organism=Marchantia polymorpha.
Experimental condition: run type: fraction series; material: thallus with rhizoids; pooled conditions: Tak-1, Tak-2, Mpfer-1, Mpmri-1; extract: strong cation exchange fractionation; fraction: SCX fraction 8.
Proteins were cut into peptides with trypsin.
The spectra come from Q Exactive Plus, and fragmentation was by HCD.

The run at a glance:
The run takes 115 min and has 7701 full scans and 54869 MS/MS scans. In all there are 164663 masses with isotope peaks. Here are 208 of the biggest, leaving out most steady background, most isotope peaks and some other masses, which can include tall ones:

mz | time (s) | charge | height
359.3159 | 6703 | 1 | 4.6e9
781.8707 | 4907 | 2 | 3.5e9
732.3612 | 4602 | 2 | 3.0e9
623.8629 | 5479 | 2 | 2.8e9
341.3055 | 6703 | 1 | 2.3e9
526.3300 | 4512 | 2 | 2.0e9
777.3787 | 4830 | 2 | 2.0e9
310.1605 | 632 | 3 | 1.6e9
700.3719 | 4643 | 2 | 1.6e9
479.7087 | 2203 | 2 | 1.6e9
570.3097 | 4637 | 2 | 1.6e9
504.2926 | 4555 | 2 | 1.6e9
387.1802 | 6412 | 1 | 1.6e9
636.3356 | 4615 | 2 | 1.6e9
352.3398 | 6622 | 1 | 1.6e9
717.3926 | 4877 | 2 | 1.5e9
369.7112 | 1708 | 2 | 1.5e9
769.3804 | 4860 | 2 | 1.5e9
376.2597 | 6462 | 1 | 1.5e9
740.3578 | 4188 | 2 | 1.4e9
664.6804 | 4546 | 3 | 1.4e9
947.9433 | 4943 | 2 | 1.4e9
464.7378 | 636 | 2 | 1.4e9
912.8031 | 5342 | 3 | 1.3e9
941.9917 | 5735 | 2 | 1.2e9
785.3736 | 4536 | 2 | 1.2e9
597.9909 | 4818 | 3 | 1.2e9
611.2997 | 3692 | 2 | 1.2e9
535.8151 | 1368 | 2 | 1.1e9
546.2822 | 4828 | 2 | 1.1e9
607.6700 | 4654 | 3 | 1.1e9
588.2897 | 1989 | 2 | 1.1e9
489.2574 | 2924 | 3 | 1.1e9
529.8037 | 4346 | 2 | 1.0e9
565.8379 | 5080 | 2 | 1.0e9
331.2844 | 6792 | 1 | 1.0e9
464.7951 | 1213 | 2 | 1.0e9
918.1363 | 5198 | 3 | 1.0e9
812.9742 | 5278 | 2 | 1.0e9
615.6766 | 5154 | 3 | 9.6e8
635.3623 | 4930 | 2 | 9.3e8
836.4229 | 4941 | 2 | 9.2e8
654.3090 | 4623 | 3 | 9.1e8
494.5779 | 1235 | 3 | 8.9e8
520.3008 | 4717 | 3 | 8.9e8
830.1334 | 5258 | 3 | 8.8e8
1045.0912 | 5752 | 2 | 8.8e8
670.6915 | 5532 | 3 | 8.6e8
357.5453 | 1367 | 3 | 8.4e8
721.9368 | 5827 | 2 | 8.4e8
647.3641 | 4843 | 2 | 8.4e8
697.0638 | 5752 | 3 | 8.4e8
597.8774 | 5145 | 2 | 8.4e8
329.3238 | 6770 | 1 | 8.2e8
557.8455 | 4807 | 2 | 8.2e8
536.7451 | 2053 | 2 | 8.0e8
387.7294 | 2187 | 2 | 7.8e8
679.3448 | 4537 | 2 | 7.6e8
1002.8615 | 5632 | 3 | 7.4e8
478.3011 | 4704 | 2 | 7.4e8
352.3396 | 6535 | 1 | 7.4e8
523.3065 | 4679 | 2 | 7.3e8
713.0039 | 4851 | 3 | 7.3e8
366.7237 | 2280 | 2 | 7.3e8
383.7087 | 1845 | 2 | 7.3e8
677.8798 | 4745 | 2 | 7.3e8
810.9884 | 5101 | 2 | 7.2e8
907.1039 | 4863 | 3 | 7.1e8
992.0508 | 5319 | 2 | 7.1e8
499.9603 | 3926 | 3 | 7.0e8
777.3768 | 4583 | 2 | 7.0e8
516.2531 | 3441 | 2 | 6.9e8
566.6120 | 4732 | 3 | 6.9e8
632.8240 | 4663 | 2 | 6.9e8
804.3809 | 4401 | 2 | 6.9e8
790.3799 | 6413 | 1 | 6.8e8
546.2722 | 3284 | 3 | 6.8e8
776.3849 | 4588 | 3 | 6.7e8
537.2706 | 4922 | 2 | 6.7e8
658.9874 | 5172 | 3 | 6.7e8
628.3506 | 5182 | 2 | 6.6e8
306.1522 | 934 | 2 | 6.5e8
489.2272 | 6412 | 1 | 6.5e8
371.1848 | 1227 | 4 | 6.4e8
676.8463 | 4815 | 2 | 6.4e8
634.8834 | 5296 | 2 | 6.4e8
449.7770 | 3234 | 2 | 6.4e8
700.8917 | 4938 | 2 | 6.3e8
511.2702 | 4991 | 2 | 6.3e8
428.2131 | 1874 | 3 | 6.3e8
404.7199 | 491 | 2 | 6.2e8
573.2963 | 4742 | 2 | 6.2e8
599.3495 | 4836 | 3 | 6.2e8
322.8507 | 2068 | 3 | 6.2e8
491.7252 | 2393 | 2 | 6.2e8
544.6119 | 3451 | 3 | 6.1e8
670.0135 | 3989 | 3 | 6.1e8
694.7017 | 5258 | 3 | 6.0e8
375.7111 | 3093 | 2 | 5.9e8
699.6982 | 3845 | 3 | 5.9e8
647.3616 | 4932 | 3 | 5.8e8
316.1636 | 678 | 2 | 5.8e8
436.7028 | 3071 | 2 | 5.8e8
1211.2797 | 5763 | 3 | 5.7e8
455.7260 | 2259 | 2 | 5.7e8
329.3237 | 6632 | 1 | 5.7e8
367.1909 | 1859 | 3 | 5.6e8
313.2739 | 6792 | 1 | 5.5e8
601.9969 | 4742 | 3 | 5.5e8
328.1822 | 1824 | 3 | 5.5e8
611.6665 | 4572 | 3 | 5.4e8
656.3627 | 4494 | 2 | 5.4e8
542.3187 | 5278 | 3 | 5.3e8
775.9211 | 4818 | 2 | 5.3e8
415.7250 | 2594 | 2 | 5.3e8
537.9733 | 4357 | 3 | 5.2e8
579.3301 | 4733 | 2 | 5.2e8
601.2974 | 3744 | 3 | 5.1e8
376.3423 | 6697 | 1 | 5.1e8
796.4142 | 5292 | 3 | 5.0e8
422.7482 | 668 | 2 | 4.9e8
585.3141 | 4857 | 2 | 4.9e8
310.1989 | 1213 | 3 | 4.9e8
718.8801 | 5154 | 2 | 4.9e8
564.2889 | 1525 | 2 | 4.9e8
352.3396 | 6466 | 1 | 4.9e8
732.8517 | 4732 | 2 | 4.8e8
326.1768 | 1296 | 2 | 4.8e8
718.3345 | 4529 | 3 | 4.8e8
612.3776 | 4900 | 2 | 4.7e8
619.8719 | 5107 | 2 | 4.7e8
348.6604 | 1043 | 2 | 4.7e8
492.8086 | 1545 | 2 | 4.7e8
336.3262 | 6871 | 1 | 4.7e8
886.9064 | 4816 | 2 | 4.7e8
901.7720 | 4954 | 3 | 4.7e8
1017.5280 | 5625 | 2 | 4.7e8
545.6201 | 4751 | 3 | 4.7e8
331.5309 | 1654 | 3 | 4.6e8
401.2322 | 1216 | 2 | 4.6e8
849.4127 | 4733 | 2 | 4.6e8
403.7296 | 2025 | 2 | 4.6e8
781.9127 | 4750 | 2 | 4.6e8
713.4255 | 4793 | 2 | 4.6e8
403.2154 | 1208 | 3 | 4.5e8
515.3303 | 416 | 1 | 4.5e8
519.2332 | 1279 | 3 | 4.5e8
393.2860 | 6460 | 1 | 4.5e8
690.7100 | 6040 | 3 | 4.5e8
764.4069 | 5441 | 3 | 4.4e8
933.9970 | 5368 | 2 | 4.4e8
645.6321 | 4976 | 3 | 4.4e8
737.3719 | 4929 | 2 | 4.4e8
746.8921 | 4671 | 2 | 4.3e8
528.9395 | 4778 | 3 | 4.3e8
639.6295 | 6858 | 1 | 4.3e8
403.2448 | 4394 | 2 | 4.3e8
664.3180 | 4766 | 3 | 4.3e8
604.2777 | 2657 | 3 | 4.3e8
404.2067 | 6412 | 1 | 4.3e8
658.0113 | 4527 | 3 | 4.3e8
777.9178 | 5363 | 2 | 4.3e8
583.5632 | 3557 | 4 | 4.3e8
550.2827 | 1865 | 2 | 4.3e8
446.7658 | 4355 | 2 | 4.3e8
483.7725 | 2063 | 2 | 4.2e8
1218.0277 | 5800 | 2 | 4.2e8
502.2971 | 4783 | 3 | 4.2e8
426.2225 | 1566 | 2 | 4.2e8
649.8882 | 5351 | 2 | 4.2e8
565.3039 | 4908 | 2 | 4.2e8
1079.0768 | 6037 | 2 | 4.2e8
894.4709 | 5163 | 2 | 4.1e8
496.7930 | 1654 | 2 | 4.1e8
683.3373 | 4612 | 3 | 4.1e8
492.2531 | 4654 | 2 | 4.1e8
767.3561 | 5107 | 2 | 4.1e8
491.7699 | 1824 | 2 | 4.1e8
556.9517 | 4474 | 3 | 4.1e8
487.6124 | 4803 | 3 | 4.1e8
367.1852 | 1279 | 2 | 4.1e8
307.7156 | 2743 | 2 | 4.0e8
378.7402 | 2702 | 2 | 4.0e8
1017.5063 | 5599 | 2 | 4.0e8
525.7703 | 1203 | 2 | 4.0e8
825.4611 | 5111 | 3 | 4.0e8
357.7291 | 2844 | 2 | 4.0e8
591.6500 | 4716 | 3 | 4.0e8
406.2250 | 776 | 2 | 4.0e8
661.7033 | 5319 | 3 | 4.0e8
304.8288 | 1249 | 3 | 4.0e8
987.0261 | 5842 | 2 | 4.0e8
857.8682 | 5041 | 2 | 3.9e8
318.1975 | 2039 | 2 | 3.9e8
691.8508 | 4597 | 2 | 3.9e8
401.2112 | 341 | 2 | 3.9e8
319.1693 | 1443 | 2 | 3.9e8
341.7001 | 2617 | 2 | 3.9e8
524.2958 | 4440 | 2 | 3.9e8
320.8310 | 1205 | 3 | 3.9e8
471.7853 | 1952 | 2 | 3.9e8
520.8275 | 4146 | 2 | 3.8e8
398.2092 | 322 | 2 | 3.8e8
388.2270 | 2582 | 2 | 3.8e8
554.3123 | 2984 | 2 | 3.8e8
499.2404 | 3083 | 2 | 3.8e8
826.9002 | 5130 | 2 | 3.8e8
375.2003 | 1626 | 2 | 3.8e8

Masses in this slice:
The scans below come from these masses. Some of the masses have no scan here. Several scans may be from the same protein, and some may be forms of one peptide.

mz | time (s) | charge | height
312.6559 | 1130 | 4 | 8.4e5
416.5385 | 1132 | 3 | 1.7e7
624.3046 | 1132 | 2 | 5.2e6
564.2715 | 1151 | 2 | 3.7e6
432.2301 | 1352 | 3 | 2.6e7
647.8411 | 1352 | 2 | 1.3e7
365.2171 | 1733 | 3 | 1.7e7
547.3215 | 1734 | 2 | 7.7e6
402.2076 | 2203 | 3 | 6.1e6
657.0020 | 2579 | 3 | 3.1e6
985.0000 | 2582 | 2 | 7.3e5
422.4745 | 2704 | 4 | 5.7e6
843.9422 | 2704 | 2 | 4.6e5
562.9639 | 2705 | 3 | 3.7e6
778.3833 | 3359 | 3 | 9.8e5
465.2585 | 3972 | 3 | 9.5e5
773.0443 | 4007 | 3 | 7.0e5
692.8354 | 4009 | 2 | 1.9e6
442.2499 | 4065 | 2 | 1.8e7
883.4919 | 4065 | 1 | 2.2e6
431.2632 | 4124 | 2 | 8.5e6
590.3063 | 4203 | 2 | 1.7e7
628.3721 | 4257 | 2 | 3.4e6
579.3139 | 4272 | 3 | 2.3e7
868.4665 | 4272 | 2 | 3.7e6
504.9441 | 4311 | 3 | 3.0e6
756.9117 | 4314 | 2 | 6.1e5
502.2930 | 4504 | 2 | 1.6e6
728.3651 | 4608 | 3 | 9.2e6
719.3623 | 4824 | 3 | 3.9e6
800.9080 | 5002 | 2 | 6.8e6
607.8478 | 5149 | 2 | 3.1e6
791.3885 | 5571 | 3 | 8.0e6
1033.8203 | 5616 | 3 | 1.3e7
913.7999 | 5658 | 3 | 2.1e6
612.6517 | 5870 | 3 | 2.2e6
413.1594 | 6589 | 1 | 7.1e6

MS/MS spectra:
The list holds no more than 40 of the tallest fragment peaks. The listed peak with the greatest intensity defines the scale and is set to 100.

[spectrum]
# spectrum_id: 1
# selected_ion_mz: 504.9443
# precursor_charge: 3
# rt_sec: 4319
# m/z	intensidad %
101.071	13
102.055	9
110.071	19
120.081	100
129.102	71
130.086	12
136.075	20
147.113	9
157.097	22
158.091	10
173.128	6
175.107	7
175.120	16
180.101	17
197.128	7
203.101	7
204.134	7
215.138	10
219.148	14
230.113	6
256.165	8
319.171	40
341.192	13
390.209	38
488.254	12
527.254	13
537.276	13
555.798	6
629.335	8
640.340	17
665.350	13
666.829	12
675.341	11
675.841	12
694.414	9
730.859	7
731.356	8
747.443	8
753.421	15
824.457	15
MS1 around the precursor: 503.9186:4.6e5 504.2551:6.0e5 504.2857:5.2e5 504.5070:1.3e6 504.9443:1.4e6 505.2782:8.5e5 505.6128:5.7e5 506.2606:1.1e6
Ranking:
  GVVFGTQALLADHGK (99%)
Source protein: Glutamate dehydrogenase (AXG93_4080s1010, A0A176VW80)
Matched peaks: {"147.11": "y(1)", "204.13": "y(2)", "341.19": "y(3)", "527.25": "y(5)", "640.34": "y(6)", "753.42": "y(7)", "824.46": "y(8)", "555.80": "y(11)²⁺", "629.34": "y(12)²⁺", "157.10": "b(2)", "256.17": "b(3)", "130.09": "y(1)-NH3", "675.34": "b(14)-NH3²⁺", "129.10": "a(2)", "230.11": "internal TQ", "101.07": "immonium Q", "110.07": "immonium H", "120.08": "immonium F", "675.84": "b(14)-NH3²⁺ 13C"}

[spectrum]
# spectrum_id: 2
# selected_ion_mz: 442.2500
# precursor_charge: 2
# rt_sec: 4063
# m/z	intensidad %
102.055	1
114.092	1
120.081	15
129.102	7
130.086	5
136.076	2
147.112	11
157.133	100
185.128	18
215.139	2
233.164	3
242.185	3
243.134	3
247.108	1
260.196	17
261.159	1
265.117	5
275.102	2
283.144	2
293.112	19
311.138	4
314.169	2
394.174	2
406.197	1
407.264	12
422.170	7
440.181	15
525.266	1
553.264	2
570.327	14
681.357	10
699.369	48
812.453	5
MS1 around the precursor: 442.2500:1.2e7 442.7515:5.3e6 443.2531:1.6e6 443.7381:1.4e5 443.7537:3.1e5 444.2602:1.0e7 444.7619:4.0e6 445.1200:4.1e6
Ranking:
  AIEYFLK (99%)
Source protein: Adenylosuccinate lyase (AXG93_2752s1670, A0A176VV32)
Matched peaks: {"147.11": "y(1)", "260.20": "y(2)", "407.26": "y(3)", "570.33": "y(4)", "699.37": "y(5)", "812.45": "y(6)", "185.13": "b(2)", "314.17": "b(3)", "129.10": "y(1)-H2O", "130.09": "y(1)-NH3", "242.19": "y(2)-H2O", "681.36": "y(5)-H2O", "157.13": "a(2)", "215.14": "internal IE-CO", "233.16": "internal FL-CO", "243.13": "internal IE", "261.16": "internal FL", "265.12": "internal EY-CO", "275.10": "internal EY-H2O", "283.14": "internal YF-CO", "293.11": "internal EY", "311.14": "internal YF", "406.20": "internal IEY", "422.17": "internal EYF-H2O", "440.18": "internal EYF", "553.26": "internal IEYF", "102.06": "immonium E", "120.08": "immonium F", "136.08": "immonium Y"}

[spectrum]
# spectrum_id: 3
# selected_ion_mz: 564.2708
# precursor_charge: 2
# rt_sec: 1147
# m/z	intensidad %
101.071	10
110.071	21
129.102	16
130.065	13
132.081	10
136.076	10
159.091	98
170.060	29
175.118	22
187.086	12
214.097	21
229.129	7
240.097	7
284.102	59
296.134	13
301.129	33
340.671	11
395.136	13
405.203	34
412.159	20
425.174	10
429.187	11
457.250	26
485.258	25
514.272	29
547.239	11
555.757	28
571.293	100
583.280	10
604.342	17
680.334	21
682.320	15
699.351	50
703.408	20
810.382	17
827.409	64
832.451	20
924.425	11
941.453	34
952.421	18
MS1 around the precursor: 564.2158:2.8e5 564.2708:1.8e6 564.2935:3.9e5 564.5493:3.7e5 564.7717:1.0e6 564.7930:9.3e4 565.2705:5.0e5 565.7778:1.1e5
Ranking:
  WNQQGGPGQR (99%)
Source protein: RING-type E3 ubiquitin transferase (AXG93_2024s1030, A0A176VL10)
Matched peaks: {"175.12": "y(1)", "457.25": "y(4)", "514.27": "y(5)", "571.29": "y(6)", "699.35": "y(7)", "827.41": "y(8)", "941.45": "y(9)", "301.13": "b(2)", "429.19": "b(3)", "682.32": "y(7)-NH3", "810.38": "y(8)-NH3", "924.43": "y(9)-NH3", "284.10": "b(2)-NH3", "412.16": "b(3)-NH3", "555.76": "precursor-NH3²⁺", "101.07": "immonium Q", "159.09": "immonium W"}
Likely co-fragmented peptide: TGHEVSAGTIR [z=2] - b(3) 296.13, b(4) 425.17, y(6) 604.34, y(7) 703.41, y(8) 832.45

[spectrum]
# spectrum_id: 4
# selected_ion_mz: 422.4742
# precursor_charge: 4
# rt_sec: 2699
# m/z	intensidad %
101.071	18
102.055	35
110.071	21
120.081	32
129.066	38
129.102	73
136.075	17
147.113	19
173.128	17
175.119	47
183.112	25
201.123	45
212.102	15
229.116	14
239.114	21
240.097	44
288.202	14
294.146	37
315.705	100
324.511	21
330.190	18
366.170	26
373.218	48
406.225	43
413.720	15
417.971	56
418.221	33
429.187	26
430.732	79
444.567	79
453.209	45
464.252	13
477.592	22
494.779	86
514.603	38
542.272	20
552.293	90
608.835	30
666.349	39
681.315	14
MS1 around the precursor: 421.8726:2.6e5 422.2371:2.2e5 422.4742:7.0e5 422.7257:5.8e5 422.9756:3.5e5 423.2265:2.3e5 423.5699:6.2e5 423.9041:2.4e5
Ranking:
  QQVDLDKDDVSLRR (99%)
Source protein: Rho GDP-dissociation inhibitor 1 (AXG93_1913s1370, A0A176WKZ3)
Matched peaks: {"175.12": "y(1)", "315.71": "y(5)²⁺", "373.22": "y(6)²⁺", "430.73": "y(7)²⁺", "494.78": "y(8)²⁺", "330.19": "y(8)³⁺", "552.29": "y(9)²⁺", "608.84": "y(10)²⁺", "406.23": "y(10)³⁺", "666.35": "y(11)²⁺", "444.57": "y(11)³⁺", "477.59": "y(12)³⁺", "239.11": "b(2)-H2O", "240.10": "b(2)-NH3", "453.21": "b(4)-H2O", "681.32": "b(6)-H2O", "101.07": "a(1)", "417.97": "precursor-H2O⁴⁺", "418.22": "precursor-NH3⁴⁺", "173.13": "internal SL-CO", "183.11": "internal SL-H2O", "201.12": "internal SL", "229.12": "internal DL"}

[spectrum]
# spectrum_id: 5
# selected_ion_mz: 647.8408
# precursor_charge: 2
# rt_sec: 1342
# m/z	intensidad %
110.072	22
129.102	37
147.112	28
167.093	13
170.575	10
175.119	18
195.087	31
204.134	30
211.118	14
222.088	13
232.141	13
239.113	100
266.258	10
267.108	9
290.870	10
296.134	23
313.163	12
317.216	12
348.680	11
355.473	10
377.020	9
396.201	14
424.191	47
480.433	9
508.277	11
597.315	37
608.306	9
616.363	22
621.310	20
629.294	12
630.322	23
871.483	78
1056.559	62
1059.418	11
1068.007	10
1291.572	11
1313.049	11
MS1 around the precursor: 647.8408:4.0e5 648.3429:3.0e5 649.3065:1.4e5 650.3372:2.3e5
Ranking:
  THGQPASPTTLGK (99%)
Source protein: Adenylosuccinate lyase (AXG93_2752s1670, A0A176VV32)
Matched peaks: {"147.11": "y(1)", "204.13": "y(2)", "317.22": "y(3)", "616.36": "y(6)", "871.48": "y(9)", "1056.56": "y(11)", "597.32": "y(12)²⁺", "239.11": "b(2)", "296.13": "b(3)", "424.19": "b(4)", "129.10": "y(1)-H2O", "211.12": "a(2)", "396.20": "a(4)", "167.09": "internal HG-CO", "195.09": "internal HG", "110.07": "immonium H"}

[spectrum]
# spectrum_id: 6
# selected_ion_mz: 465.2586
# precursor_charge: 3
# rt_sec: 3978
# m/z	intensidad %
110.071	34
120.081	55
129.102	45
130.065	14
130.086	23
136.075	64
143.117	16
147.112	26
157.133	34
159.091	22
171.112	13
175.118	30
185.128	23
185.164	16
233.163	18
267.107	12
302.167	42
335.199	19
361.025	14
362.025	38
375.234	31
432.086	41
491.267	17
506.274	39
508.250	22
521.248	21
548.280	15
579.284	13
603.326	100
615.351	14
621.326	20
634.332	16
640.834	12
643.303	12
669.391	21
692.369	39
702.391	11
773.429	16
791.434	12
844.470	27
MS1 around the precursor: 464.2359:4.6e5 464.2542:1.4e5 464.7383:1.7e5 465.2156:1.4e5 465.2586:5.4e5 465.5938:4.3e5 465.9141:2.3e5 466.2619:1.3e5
Ranking:
  LAVEHAAVPMLSR (99%)
Source protein: Adenylosuccinate lyase (AXG93_2752s1670, A0A176VV32)
Matched peaks: {"175.12": "y(1)", "375.23": "y(3)", "506.27": "y(4)", "603.33": "y(5)", "302.17": "y(5)²⁺", "702.39": "y(6)", "773.43": "y(7)", "844.47": "y(8)", "491.27": "y(9)²⁺", "640.83": "y(12)²⁺", "185.13": "b(2)", "692.37": "b(7)", "791.43": "b(8)", "157.13": "a(2)", "143.12": "internal AV-CO", "171.11": "internal AV", "267.11": "internal EH", "110.07": "immonium H"}

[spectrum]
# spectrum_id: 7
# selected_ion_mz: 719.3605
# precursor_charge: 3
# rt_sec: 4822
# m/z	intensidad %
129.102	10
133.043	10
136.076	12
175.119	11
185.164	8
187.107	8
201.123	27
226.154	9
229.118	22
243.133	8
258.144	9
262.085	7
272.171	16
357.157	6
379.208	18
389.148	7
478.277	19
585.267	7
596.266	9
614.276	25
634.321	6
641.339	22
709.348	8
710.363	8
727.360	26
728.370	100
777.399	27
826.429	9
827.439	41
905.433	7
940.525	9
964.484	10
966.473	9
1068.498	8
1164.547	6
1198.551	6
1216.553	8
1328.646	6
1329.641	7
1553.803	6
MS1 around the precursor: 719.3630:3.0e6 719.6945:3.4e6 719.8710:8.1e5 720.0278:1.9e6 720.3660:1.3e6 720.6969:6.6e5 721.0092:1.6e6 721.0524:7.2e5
Ranking:
  VEC(cam)TIPKDDGTLVSYVGFR (99%)
Source protein: Glutamate dehydrogenase (AXG93_4080s1010, A0A176VW80)
Matched peaks: {"175.12": "y(1)", "379.21": "y(3)", "478.28": "y(4)", "641.34": "y(5)", "728.37": "y(6)", "827.44": "y(7)", "940.53": "y(8)", "1328.65": "y(12)", "1553.80": "y(14)", "777.40": "y(14)²⁺", "964.48": "y(17)²⁺", "229.12": "b(2)", "389.15": "b(3)", "1216.55": "b(11)", "1329.64": "b(12)", "710.36": "y(6)-H2O", "585.27": "b(5)-H2O", "201.12": "a(2)", "187.11": "internal VS", "226.15": "internal PK", "262.09": "internal C(cam)T", "614.28": "internal PKDDGT", "133.04": "immonium C(cam)", "136.08": "immonium Y"}

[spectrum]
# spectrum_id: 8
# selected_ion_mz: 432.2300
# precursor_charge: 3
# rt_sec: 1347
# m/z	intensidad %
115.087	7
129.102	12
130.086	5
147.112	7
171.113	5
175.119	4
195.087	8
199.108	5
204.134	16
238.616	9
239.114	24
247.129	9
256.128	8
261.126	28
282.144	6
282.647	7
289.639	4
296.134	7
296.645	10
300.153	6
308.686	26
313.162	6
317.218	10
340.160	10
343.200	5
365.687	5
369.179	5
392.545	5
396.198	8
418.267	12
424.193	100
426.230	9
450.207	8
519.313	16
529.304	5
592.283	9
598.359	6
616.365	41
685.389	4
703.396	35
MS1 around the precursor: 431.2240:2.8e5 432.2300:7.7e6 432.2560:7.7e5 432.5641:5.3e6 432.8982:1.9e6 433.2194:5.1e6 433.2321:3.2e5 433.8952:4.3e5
Same neutral mass as scan 5, at another charge and at about the same time. Recurring here: that scan's b(2), b(3), b(4), y(1), y(2), y(3) and y(6).
Ranking:
  THGQPASPTTLGK (99%)
Source protein: Adenylosuccinate lyase (AXG93_2752s1670, A0A176VV32)
Matched peaks: {"147.11": "y(1)", "204.13": "y(2)", "317.22": "y(3)", "418.27": "y(4)", "519.31": "y(5)", "616.37": "y(6)", "308.69": "y(6)²⁺", "703.40": "y(7)", "239.11": "b(2)", "296.13": "b(3)", "424.19": "b(4)", "261.13": "b(5)²⁺", "592.28": "b(6)", "296.65": "b(6)²⁺", "340.16": "b(7)²⁺", "129.10": "y(1)-H2O", "130.09": "y(1)-NH3", "598.36": "y(6)-H2O", "685.39": "y(7)-H2O", "343.20": "y(7)-H2O²⁺", "396.20": "a(4)", "426.23": "precursor-H2O³⁺", "171.11": "internal LG", "195.09": "internal HG", "199.11": "internal PT", "256.13": "internal PAS", "282.14": "internal PTT-H2O", "300.15": "internal PTT"}

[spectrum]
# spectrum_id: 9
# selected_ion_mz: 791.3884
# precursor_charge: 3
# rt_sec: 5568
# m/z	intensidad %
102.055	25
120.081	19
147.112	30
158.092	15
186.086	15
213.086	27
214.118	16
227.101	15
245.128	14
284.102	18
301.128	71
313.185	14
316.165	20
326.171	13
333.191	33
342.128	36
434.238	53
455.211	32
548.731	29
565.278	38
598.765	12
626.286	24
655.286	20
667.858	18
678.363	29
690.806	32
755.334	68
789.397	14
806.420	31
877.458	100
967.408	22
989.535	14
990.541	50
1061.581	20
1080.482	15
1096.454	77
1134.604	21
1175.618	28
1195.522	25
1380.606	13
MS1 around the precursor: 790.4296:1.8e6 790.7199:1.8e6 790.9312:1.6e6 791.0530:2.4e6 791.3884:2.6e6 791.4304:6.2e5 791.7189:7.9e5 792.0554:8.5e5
Ranking:
  YHPEVEPDEVNALAQLMTWK isolated at M+2 (99%)
Source protein: Glutamate dehydrogenase (AXG93_4080s1010, A0A176VW80)
Matched peaks: {"147.11": "y(1)", "333.19": "y(2)", "434.24": "y(3)", "565.28": "y(4)", "678.36": "y(5)", "806.42": "y(6)", "877.46": "y(7)", "990.54": "y(8)", "1061.58": "y(9)", "1175.62": "y(10)", "301.13": "b(2)", "626.29": "b(5)", "755.33": "b(6)", "967.41": "b(8)", "1096.45": "b(9)", "548.73": "b(9)²⁺", "1195.52": "b(10)", "655.29": "b(11)²⁺", "1380.61": "b(12)", "690.81": "b(12)²⁺", "316.17": "y(2)-NH3", "789.40": "y(6)-NH3", "158.09": "internal NA-CO", "186.09": "internal NA", "213.09": "internal PD", "214.12": "internal VN", "227.10": "internal PE", "313.19": "internal LAQ", "326.17": "internal PEV", "342.13": "internal EPD", "455.21": "internal PEVE", "102.06": "immonium E"}

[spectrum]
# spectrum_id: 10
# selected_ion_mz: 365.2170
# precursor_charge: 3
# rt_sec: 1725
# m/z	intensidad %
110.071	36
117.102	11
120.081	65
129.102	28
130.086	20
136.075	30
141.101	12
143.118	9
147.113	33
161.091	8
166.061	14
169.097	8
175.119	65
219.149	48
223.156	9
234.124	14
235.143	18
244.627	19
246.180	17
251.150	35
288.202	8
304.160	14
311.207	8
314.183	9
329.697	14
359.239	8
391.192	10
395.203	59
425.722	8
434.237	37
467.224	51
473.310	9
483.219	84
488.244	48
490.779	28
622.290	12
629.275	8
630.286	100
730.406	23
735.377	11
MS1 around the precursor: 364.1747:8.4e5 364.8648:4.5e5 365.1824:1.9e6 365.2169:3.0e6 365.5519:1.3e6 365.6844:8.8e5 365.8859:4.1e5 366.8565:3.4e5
Ranking:
  ILHEQGGIVK (99%)
Source protein: Glutamate dehydrogenase (AXG93_4080s1010, A0A176VW80)
Matched peaks: {"147.11": "y(1)", "246.18": "y(2)", "473.31": "y(5)", "730.41": "y(7)", "434.24": "y(8)²⁺", "490.78": "y(9)²⁺", "735.38": "b(7)", "129.10": "y(1)-H2O", "130.09": "y(1)-NH3", "425.72": "y(8)-NH3²⁺", "110.07": "immonium H"}

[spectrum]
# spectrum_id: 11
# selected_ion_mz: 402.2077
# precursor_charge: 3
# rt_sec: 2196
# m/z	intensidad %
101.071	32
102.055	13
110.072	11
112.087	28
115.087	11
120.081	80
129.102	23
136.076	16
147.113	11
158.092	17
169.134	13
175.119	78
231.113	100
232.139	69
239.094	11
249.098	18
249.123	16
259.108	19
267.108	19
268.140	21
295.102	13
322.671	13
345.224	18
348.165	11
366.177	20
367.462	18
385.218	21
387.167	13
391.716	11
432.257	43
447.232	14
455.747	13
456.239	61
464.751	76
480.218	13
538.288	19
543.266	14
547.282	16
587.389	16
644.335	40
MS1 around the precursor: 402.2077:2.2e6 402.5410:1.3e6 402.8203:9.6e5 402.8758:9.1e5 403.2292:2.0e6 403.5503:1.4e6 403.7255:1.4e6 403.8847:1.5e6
Ranking:
  EFQRPDSLGR (99%)
Source protein: Tryptophan synthase (AXG93_1175s1370, A0A176VNC7)
Matched peaks: {"175.12": "y(1)", "232.14": "y(2)", "345.22": "y(3)", "432.26": "y(4)", "547.28": "y(5)", "644.34": "y(6)", "322.67": "y(6)²⁺", "464.75": "y(8)²⁺", "538.29": "y(9)²⁺", "158.09": "y(1)-NH3", "391.72": "y(7)-H2O²⁺", "455.75": "y(8)-H2O²⁺", "456.24": "y(8)-NH3²⁺", "259.11": "b(2)-H2O", "387.17": "b(3)-H2O", "543.27": "b(4)-H2O", "102.06": "a(1)", "249.12": "a(2)", "101.07": "immonium Q", "112.09": "immonium R-NH3", "120.08": "immonium F"}

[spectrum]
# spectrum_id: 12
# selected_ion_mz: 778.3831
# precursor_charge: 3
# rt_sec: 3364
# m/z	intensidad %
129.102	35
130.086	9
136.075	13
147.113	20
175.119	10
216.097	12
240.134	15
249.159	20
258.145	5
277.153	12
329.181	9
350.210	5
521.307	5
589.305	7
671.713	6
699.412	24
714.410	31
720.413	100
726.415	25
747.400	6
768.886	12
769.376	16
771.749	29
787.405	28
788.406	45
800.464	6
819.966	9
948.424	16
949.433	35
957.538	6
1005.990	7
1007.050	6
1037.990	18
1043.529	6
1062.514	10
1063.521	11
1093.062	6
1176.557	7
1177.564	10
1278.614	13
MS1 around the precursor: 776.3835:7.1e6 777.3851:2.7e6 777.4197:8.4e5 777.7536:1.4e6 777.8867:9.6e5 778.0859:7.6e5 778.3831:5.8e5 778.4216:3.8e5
Ranking:
  KEPYTHIM(ox)EEEETPSGVLAR isolated at M+1 (55%)
  something unlisted (45%)
Source protein: Rho GDP-dissociation inhibitor 1 (AXG93_1913s1370, A0A176WKZ3), if the peptide is right
Matched peaks: {"175.12": "y(1)", "699.41": "y(7)", "350.21": "y(7)²⁺", "800.46": "y(8)", "1037.99": "y(18)²⁺", "258.15": "b(2)", "1005.99": "y(18)-CH4SO²⁺", "240.13": "b(2)-H2O", "136.08": "immonium Y"}

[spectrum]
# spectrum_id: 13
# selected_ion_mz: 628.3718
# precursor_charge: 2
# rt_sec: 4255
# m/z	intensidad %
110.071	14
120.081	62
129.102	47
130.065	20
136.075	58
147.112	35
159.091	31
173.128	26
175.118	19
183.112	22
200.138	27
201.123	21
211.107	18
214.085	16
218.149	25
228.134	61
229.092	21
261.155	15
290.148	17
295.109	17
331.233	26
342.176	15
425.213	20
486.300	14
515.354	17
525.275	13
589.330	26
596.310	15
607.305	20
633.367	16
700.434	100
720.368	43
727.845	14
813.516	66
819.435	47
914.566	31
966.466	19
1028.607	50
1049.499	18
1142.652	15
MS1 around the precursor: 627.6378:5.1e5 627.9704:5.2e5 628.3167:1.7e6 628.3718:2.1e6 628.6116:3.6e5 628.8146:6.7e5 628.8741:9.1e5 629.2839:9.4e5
Ranking:
  INNTLGQALLAK (99%)
Source protein: Tryptophan synthase (AXG93_1175s1370, A0A176VNC7)
Matched peaks: {"147.11": "y(1)", "218.15": "y(2)", "331.23": "y(3)", "515.35": "y(5)", "700.43": "y(7)", "813.52": "y(8)", "914.57": "y(9)", "1028.61": "y(10)", "1142.65": "y(11)", "228.13": "b(2)", "342.18": "b(3)", "129.10": "y(1)-H2O", "201.12": "y(2)-NH3", "211.11": "b(2)-NH3", "425.21": "b(4)-H2O", "200.14": "a(2)", "229.09": "internal NN"}

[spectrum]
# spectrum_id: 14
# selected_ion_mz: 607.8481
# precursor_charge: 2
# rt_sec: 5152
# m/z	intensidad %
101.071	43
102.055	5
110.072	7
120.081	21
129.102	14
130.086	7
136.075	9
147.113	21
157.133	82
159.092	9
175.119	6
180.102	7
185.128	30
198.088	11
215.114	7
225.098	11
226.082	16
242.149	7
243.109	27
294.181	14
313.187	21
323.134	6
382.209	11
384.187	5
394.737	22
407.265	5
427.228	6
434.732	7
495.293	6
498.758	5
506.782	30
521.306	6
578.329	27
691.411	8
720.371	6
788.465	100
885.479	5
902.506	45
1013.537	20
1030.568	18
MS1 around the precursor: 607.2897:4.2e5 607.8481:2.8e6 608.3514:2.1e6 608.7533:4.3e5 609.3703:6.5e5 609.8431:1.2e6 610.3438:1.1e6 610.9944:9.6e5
Ranking:
  AIQNPLGNLFK (99%)
Source protein: Major facilitator superfamily (MFS) profile domain-containing protein (AXG93_4461s1540, A0A176WRK6)
Matched peaks: {"147.11": "y(1)", "294.18": "y(2)", "407.27": "y(3)", "521.31": "y(4)", "578.33": "y(5)", "691.41": "y(6)", "788.47": "y(7)", "394.74": "y(7)²⁺", "902.51": "y(8)", "1030.57": "y(9)", "185.13": "b(2)", "313.19": "b(3)", "427.23": "b(4)", "129.10": "y(1)-H2O", "130.09": "y(1)-NH3", "885.48": "y(8)-NH3", "1013.54": "y(9)-NH3", "157.13": "a(2)", "215.11": "internal QN-CO", "242.15": "internal IQ", "243.11": "internal QN", "382.21": "internal NPLG", "495.29": "internal PLGNL", "101.07": "immonium Q", "120.08": "immonium F"}

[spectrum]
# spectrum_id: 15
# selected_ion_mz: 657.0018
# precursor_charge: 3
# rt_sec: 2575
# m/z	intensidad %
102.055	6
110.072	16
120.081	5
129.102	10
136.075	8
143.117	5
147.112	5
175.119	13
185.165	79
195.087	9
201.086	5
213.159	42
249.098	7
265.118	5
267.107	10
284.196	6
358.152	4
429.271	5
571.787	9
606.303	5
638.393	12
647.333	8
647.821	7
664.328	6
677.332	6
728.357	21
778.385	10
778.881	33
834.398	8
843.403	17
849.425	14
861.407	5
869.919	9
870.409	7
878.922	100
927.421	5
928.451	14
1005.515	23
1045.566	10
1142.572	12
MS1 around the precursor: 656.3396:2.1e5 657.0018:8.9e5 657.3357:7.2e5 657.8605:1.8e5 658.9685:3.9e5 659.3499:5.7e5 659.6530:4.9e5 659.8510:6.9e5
Ranking:
  IVAETGAGQHGVATATVC(cam)AR (99%)
Source protein: Tryptophan synthase (AXG93_1175s1370, A0A176VNC7)
Matched peaks: {"175.12": "y(1)", "606.30": "y(5)", "677.33": "y(6)", "778.39": "y(7)", "849.43": "y(8)", "1005.52": "y(10)", "1142.57": "y(11)", "571.79": "y(11)²⁺", "664.33": "y(13)²⁺", "728.36": "y(15)²⁺", "778.88": "y(16)²⁺", "843.40": "y(17)²⁺", "878.92": "y(18)²⁺", "928.45": "y(19)²⁺", "213.16": "b(2)", "284.20": "b(3)", "834.40": "y(17)-H2O²⁺", "869.92": "y(18)-H2O²⁺", "870.41": "y(18)-NH3²⁺", "185.17": "a(2)", "195.09": "internal HG", "201.09": "internal AE", "102.06": "immonium E", "110.07": "immonium H"}

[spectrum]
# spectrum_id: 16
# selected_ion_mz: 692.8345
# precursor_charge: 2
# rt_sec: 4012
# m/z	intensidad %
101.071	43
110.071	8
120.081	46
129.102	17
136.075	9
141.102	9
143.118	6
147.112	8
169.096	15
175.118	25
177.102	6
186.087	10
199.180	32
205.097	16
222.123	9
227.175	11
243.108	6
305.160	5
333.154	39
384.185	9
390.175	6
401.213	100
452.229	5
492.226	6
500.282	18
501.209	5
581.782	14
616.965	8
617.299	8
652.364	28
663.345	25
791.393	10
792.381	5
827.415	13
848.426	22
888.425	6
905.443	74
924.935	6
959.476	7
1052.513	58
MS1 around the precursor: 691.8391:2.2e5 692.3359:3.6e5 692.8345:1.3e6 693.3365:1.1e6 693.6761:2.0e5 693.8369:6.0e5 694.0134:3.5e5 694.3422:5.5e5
Ranking:
  FGQFGGQYVPER (99%)
Source protein: Tryptophan synthase (AXG93_1175s1370, A0A176VNC7)
Matched peaks: {"175.12": "y(1)", "401.21": "y(3)", "500.28": "y(4)", "663.35": "y(5)", "848.43": "y(7)", "905.44": "y(8)", "1052.51": "y(9)", "205.10": "b(2)", "333.15": "b(3)", "384.19": "y(3)-NH3", "888.43": "y(8)-NH3", "581.78": "y(10)-H2O²⁺", "177.10": "a(2)", "305.16": "a(3)", "186.09": "internal GQ", "243.11": "internal GGQ", "390.18": "internal GQFG", "101.07": "immonium Q", "120.08": "immonium F", "136.08": "immonium Y"}

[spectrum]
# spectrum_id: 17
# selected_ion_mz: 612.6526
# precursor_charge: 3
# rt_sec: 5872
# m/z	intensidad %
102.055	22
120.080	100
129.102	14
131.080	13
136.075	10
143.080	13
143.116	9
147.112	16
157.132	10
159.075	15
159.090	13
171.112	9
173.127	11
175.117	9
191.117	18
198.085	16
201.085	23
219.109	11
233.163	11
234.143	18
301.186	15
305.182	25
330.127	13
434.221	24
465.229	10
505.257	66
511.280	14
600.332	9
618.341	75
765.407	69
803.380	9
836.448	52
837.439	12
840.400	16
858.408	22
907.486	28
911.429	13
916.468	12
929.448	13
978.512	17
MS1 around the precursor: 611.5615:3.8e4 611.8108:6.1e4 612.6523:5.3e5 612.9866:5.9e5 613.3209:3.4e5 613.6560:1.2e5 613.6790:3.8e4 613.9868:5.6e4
Ranking:
  ASGLTVAEEAAAFLAEASK (99%)
Source protein: Nuclear nucleic acid-binding protein C1D (AXG93_684s1200, A0A176W897)
Matched peaks: {"147.11": "y(1)", "234.14": "y(2)", "305.18": "y(3)", "434.22": "y(4)", "505.26": "y(5)", "618.34": "y(6)", "765.41": "y(7)", "836.45": "y(8)", "907.49": "y(9)", "978.51": "y(10)", "159.08": "b(2)", "600.33": "b(7)", "858.41": "b(9)", "929.45": "b(10)", "129.10": "y(1)-H2O", "198.09": "b(3)-H2O", "511.28": "b(6)-H2O", "840.40": "b(9)-H2O", "911.43": "b(10)-H2O", "131.08": "a(2)", "143.08": "internal AA", "143.12": "internal GL-CO", "171.11": "internal GL", "191.12": "internal AF-CO", "201.09": "internal AE", "219.11": "internal AF", "330.13": "internal AEE", "102.06": "immonium E", "120.08": "immonium F"}

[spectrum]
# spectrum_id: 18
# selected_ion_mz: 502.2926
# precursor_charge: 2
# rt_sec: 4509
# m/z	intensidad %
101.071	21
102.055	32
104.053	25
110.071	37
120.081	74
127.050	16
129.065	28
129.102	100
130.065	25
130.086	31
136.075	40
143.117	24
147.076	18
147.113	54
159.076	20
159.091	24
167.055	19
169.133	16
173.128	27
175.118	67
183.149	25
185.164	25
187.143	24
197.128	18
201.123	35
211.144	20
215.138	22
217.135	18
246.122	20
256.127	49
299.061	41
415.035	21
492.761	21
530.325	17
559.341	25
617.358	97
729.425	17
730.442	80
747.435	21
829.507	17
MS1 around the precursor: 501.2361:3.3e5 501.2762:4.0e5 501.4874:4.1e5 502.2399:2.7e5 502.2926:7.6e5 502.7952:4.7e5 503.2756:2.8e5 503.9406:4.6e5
Ranking:
  SSVISLIER (99%)
Source protein: ABC transporter B family member 20 (AXG93_4542s1500, A0A176W0R0)
Matched peaks: {"175.12": "y(1)", "530.33": "y(4)", "617.36": "y(5)", "730.44": "y(6)", "829.51": "y(7)", "256.13": "b(3)-H2O", "147.08": "a(2)", "102.06": "immonium E"}

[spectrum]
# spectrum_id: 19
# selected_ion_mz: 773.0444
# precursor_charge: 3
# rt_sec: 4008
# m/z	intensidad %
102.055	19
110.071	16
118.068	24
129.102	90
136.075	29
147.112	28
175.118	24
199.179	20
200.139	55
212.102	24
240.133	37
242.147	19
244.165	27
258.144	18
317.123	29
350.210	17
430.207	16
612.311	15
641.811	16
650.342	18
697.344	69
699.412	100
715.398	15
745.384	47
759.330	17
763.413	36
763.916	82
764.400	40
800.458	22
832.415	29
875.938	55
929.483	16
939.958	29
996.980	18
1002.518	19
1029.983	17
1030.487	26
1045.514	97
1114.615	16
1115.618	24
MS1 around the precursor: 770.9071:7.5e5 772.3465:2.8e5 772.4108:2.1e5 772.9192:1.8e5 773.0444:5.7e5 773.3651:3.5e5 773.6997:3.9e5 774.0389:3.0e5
Ranking:
  KEPYTHIMEEEETPSGVLAR isolated at M+1 (60%)
  something unlisted (40%)
Source protein: Rho GDP-dissociation inhibitor 1 (AXG93_1913s1370, A0A176WKZ3), if the peptide is right
Matched peaks: {"175.12": "y(1)", "699.41": "y(7)", "350.21": "y(7)²⁺", "800.46": "y(8)", "1029.98": "y(18)²⁺", "258.14": "b(2)", "240.13": "b(2)-H2O", "612.31": "internal PYTHI", "102.06": "immonium E", "110.07": "immonium H", "136.08": "immonium Y", "1030.49": "y(18)²⁺ 13C"}

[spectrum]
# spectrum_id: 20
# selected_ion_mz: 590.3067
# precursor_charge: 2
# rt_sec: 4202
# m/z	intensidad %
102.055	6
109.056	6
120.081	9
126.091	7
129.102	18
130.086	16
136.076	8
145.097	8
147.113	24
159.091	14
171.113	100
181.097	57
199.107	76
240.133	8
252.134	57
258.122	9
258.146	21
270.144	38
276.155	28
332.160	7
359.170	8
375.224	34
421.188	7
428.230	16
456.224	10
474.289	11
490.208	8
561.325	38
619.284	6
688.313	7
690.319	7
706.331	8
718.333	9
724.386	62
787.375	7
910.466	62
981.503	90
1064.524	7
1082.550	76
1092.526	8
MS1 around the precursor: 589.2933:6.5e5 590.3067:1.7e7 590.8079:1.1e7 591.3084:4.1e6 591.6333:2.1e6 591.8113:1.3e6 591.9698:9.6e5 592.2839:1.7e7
Ranking:
  PTAWYSVVEK (99%)
Source protein: Lectin (Mp_1g22370, A0AAF6AT36)
Matched peaks: {"147.11": "y(1)", "276.16": "y(2)", "375.22": "y(3)", "474.29": "y(4)", "561.33": "y(5)", "724.39": "y(6)", "910.47": "y(7)", "981.50": "y(8)", "1082.55": "y(9)", "199.11": "b(2)", "270.14": "b(3)", "456.22": "b(4)", "619.28": "b(5)", "129.10": "y(1)-H2O", "130.09": "y(1)-NH3", "258.15": "y(2)-H2O", "181.10": "b(2)-H2O", "252.13": "b(3)-H2O", "688.31": "b(6)-H2O", "787.38": "b(7)-H2O", "171.11": "a(2)", "428.23": "a(4)", "258.12": "internal AW", "359.17": "internal TAW", "421.19": "internal AWY", "102.06": "immonium E", "136.08": "immonium Y", "159.09": "immonium W"}

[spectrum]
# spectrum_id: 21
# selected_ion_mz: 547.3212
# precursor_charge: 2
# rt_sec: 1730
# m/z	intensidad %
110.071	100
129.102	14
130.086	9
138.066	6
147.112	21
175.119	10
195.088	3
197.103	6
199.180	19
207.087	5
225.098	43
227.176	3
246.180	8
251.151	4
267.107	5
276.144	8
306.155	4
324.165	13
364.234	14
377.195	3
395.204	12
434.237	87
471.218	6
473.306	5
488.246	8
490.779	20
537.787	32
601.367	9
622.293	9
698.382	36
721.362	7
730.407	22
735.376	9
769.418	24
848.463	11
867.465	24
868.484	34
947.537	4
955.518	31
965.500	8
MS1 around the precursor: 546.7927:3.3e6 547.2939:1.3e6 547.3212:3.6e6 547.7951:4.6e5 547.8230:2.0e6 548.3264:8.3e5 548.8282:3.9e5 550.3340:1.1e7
Same neutral mass as scan 10, in a different charge state and at about the same time. Recurring here: that scan's b(7), y(1), y(2), y(5), y(7), y(8)²⁺ and y(9)²⁺.
Ranking:
  ILHEQGGIVK (99%)
Source protein: Glutamate dehydrogenase (AXG93_4080s1010, A0A176VW80)
Matched peaks: {"147.11": "y(1)", "246.18": "y(2)", "473.31": "y(5)", "601.37": "y(6)", "730.41": "y(7)", "867.47": "y(8)", "434.24": "y(8)²⁺", "490.78": "y(9)²⁺", "227.18": "b(2)", "364.23": "b(3)", "735.38": "b(7)", "848.46": "b(8)", "947.54": "b(9)", "129.10": "y(1)-H2O", "130.09": "y(1)-NH3", "199.18": "a(2)", "251.15": "internal LH", "267.11": "internal HE", "110.07": "immonium H"}
Likely co-fragmented peptide: HSVAPIPSER [z=2] - y(1) 175.12, b(2) 225.10, b(3) 324.17, b(4) 395.20, y(4) 488.25, y(6) 698.38, y(7) 769.42, y(8) 868.48, y(9) 955.52

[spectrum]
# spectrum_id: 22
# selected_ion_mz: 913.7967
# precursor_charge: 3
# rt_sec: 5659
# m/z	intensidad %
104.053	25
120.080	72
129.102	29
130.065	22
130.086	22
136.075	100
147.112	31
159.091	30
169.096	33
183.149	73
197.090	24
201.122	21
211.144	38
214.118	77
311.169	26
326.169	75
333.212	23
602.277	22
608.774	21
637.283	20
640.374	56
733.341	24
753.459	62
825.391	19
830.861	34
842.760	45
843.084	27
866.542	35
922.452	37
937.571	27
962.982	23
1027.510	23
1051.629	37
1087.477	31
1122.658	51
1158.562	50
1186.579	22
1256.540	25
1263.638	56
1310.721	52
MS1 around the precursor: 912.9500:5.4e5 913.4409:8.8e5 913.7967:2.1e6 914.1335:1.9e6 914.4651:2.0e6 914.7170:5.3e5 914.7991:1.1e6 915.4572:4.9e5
Ranking:
  VNPIDFENSEGNLGMANAILGHLSVK (99%)
Source protein: Adenylosuccinate lyase (AXG93_2752s1670, A0A176VV32)
Matched peaks: {"147.11": "y(1)", "333.21": "y(3)", "640.37": "y(6)", "753.46": "y(7)", "866.54": "y(8)", "937.57": "y(9)", "1051.63": "y(10)", "1122.66": "y(11)", "1310.72": "y(13)", "1027.51": "y(20)²⁺", "1158.56": "y(22)²⁺", "1263.64": "y(24)²⁺", "842.76": "y(24)³⁺", "214.12": "b(2)", "311.17": "b(3)", "129.10": "y(1)-H2O", "130.09": "y(1)-NH3", "197.09": "b(2)-NH3", "183.15": "internal PI-CO", "201.12": "internal LS", "211.14": "internal PI", "326.17": "internal PID", "602.28": "internal PIDFE", "104.05": "immonium M", "120.08": "immonium F"}

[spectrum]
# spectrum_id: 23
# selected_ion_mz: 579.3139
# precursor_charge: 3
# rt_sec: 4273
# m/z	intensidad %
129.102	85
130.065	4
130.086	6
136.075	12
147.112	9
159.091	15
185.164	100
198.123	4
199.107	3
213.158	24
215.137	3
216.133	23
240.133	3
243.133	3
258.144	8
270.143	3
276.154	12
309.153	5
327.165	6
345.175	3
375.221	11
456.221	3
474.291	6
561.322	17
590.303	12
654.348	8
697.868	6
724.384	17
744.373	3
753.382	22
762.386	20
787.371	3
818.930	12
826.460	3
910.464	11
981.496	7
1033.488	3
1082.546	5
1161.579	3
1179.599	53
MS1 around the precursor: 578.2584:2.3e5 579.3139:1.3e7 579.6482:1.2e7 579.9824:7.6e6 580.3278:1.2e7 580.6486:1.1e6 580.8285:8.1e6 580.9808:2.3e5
Relative to scan 20, the neutral mass is about 556.32 Da heavier. The peaks in common include that scan's y(2), y(3), y(4), y(5), y(6), y(7), y(8) and y(9). Moved by the same mass: scan 20's b(3) to 826.46 (b(8) here).
Ranking:
  VIESKPTAWYSVVEK (99%)
Source protein: Lectin (Mp_1g22370, A0AAF6AT36)
Matched peaks: {"147.11": "y(1)", "276.15": "y(2)", "375.22": "y(3)", "474.29": "y(4)", "561.32": "y(5)", "724.38": "y(6)", "910.46": "y(7)", "981.50": "y(8)", "1082.55": "y(9)", "1179.60": "y(10)", "590.30": "y(10)²⁺", "654.35": "y(11)²⁺", "697.87": "y(12)²⁺", "762.39": "y(13)²⁺", "818.93": "y(14)²⁺", "213.16": "b(2)", "826.46": "b(8)", "129.10": "y(1)-H2O", "130.09": "y(1)-NH3", "258.14": "y(2)-H2O", "1161.58": "y(10)-H2O", "753.38": "y(13)-H2O²⁺", "185.16": "a(2)", "198.12": "internal SK-H2O", "199.11": "internal PT", "215.14": "internal IE-CO", "216.13": "internal SK", "243.13": "internal IE", "270.14": "internal PTA", "327.17": "internal ESK-H2O", "345.18": "internal ESK", "456.22": "internal PTAW", "136.08": "immonium Y", "159.09": "immonium W"}

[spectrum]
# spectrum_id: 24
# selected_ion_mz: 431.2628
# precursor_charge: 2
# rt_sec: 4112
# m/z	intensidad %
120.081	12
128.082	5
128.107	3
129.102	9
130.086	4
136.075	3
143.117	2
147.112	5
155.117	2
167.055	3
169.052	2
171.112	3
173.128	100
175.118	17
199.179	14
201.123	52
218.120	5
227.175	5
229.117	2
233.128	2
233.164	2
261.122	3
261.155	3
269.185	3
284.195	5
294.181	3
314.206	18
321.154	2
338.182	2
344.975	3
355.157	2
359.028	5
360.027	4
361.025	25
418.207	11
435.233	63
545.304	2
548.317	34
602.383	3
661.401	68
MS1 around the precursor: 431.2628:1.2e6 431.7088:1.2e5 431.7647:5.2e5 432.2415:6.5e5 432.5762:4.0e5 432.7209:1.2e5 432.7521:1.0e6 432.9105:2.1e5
Ranking:
  SLLIPYR (85%)
  something unlisted (15%)
Source protein: Glutamate dehydrogenase (AXG93_4080s1010, A0A176VW80)
Matched peaks: {"175.12": "y(1)", "338.18": "y(2)", "435.23": "y(3)", "548.32": "y(4)", "661.40": "y(5)", "201.12": "b(2)", "314.21": "b(3)", "321.15": "y(2)-NH3", "418.21": "y(3)-NH3", "173.13": "a(2)", "199.18": "internal LL-CO", "227.18": "internal LL", "233.13": "internal PY-CO", "261.12": "internal PY", "136.08": "immonium Y"}

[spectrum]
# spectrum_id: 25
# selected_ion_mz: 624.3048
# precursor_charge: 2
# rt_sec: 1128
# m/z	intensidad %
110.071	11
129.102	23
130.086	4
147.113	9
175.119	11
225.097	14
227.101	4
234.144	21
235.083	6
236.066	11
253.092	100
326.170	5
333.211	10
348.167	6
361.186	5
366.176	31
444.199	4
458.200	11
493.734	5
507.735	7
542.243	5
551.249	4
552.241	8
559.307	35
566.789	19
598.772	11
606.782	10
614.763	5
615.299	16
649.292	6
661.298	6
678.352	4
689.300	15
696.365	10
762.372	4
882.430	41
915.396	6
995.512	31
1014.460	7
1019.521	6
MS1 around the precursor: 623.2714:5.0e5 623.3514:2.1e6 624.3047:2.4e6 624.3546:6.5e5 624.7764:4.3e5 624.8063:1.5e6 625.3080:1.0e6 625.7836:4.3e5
Ranking:
  DHLGEHPEVSK (99%)
Source protein: Adenylosuccinate lyase (AXG93_2752s1670, A0A176VV32)
Matched peaks: {"147.11": "y(1)", "234.14": "y(2)", "333.21": "y(3)", "559.31": "y(5)", "696.37": "y(6)", "882.43": "y(8)", "995.51": "y(9)", "566.79": "y(10)²⁺", "253.09": "b(2)", "366.18": "b(3)", "552.24": "b(5)", "689.30": "b(6)", "915.40": "b(8)", "458.20": "b(8)²⁺", "1014.46": "b(9)", "507.74": "b(9)²⁺", "551.25": "b(10)²⁺", "129.10": "y(1)-H2O", "130.09": "y(1)-NH3", "678.35": "y(6)-H2O", "235.08": "b(2)-H2O", "348.17": "b(3)-H2O", "542.24": "b(10)-H2O²⁺", "225.10": "a(2)", "615.30": "precursor-H2O²⁺", "227.10": "internal PE", "326.17": "internal PEV", "110.07": "immonium H"}

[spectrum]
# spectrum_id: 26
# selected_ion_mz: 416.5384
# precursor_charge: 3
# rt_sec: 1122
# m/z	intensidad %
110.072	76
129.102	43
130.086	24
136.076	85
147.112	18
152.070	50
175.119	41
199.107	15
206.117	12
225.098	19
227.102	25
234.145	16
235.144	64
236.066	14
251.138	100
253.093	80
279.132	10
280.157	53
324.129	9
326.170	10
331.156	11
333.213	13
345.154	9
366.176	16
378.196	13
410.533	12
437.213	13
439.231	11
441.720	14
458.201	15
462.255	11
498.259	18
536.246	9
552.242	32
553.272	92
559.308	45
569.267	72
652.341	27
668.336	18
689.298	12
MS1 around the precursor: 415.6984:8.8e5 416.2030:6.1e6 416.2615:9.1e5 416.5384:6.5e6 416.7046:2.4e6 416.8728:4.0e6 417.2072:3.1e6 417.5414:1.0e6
The same neutral mass as scan 25, at another charge and at about the same time. The peaks in common include that scan's b(3), b(5), b(6), b(8)²⁺, y(1), y(2), y(3) and y(5).
Ranking:
  DHLGEHPEVSK (99%)
Source protein: Adenylosuccinate lyase (AXG93_2752s1670, A0A176VV32)
Matched peaks: {"147.11": "y(1)", "234.15": "y(2)", "333.21": "y(3)", "462.26": "y(4)", "559.31": "y(5)", "280.16": "y(5)²⁺", "441.72": "y(8)²⁺", "498.26": "y(9)²⁺", "378.20": "y(10)³⁺", "253.09": "b(2)", "366.18": "b(3)", "552.24": "b(5)", "689.30": "b(6)", "345.15": "b(6)²⁺", "458.20": "b(8)²⁺", "129.10": "y(1)-H2O", "130.09": "y(1)-NH3", "225.10": "a(2)", "410.53": "precursor-H2O³⁺", "324.13": "internal GEH", "326.17": "internal PEV", "437.21": "internal HLGE", "110.07": "immonium H"}

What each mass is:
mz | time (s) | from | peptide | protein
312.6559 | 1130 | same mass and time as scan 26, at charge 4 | DHLGEHPEVSK | Adenylosuccinate lyase (A0A176VV32)
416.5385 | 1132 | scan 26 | DHLGEHPEVSK | Adenylosuccinate lyase (A0A176VV32)
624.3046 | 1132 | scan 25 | DHLGEHPEVSK | Adenylosuccinate lyase (A0A176VV32)
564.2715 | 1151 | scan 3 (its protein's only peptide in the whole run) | WNQQGGPGQR | RING-type E3 ubiquitin transferase (A0A176VL10) (rests on one peptide)
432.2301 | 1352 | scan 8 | THGQPASPTTLGK | Adenylosuccinate lyase (A0A176VV32)
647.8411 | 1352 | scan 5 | THGQPASPTTLGK | Adenylosuccinate lyase (A0A176VV32)
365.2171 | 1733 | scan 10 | ILHEQGGIVK | Glutamate dehydrogenase (A0A176VW80)
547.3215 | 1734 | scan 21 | ILHEQGGIVK | Glutamate dehydrogenase (A0A176VW80)
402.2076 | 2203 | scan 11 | EFQRPDSLGR | Tryptophan synthase (A0A176VNC7)
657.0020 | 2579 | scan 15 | IVAETGAGQHGVATATVC(cam)AR | Tryptophan synthase (A0A176VNC7)
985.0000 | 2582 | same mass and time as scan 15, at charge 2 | IVAETGAGQHGVATATVC(cam)AR | Tryptophan synthase (A0A176VNC7)
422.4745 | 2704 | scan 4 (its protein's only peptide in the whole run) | QQVDLDKDDVSLRR | Rho GDP-dissociation inhibitor 1 (A0A176WKZ3) (rests on one peptide)
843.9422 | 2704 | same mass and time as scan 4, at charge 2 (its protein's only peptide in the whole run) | QQVDLDKDDVSLRR | Rho GDP-dissociation inhibitor 1 (A0A176WKZ3) (rests on one peptide)
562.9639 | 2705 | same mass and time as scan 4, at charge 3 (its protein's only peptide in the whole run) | QQVDLDKDDVSLRR | Rho GDP-dissociation inhibitor 1 (A0A176WKZ3) (rests on one peptide)
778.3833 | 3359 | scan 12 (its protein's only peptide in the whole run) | KEPYTHIM(ox)EEEETPSGVLAR isolated at M+1 (uncertain) | Rho GDP-dissociation inhibitor 1 (A0A176WKZ3), if the peptide is right (rests on one peptide)
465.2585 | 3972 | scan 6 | LAVEHAAVPMLSR | Adenylosuccinate lyase (A0A176VV32)
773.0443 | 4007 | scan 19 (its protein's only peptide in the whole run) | KEPYTHIMEEEETPSGVLAR isolated at M+1 (uncertain) | Rho GDP-dissociation inhibitor 1 (A0A176WKZ3), if the peptide is right (rests on one peptide)
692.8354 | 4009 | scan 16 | FGQFGGQYVPER | Tryptophan synthase (A0A176VNC7)
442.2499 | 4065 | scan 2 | AIEYFLK | Adenylosuccinate lyase (A0A176VV32)
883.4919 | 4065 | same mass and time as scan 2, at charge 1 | AIEYFLK | Adenylosuccinate lyase (A0A176VV32)
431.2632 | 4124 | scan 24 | SLLIPYR | Glutamate dehydrogenase (A0A176VW80)
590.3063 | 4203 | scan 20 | PTAWYSVVEK | Lectin (A0AAF6AT36)
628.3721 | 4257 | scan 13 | INNTLGQALLAK | Tryptophan synthase (A0A176VNC7)
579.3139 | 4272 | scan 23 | VIESKPTAWYSVVEK | Lectin (A0AAF6AT36)
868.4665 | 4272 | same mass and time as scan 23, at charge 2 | VIESKPTAWYSVVEK | Lectin (A0AAF6AT36)
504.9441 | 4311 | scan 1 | GVVFGTQALLADHGK | Glutamate dehydrogenase (A0A176VW80)
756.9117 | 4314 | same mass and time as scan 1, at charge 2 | GVVFGTQALLADHGK | Glutamate dehydrogenase (A0A176VW80)
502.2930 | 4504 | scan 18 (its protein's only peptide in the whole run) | SSVISLIER | ABC transporter B family member 20 (A0A176W0R0) (rests on one peptide)
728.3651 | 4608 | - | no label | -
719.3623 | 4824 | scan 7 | VEC(cam)TIPKDDGTLVSYVGFR | Glutamate dehydrogenase (A0A176VW80)
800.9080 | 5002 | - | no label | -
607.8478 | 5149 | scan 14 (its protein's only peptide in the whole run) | AIQNPLGNLFK | Major facilitator superfamily (MFS) profile domain-containing protein (A0A176WRK6) (rests on one peptide)
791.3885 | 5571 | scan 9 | YHPEVEPDEVNALAQLMTWK isolated at M+2 | Glutamate dehydrogenase (A0A176VW80)
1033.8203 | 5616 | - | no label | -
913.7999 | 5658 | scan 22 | VNPIDFENSEGNLGMANAILGHLSVK | Adenylosuccinate lyase (A0A176VV32)
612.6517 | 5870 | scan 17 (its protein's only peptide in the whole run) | ASGLTVAEEAAAFLAEASK | Nuclear nucleic acid-binding protein C1D (A0A176W897) (rests on one peptide)
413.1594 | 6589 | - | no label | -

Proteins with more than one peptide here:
- Scans 1, 7, 9, 10, 21 and 24: 5 peptides of Glutamate dehydrogenase (AXG93_4080s1010, A0A176VW80). These scans cover residues 27-33, 37-55, 71-90, 188-202 and 224-233 of its 411 residues.
- Scans 2, 5, 6, 8, 22, 25 and 26: 5 peptides of Adenylosuccinate lyase (AXG93_2752s1670, A0A176VV32). These scans cover residues 190-207, 252-277 and 397-422 of its 551 residues.
- Scans 11, 13, 15 and 16: 4 peptides of Tryptophan synthase (AXG93_1175s1370, A0A176VNC7). These scans cover residues 85-106, 180-191 and 198-217 of its 494 residues.
- Scans 20 and 23: 2 peptides of Lectin (Mp_1g22370, A0AAF6AT36). These scans cover residues 9-23 of its 140 residues.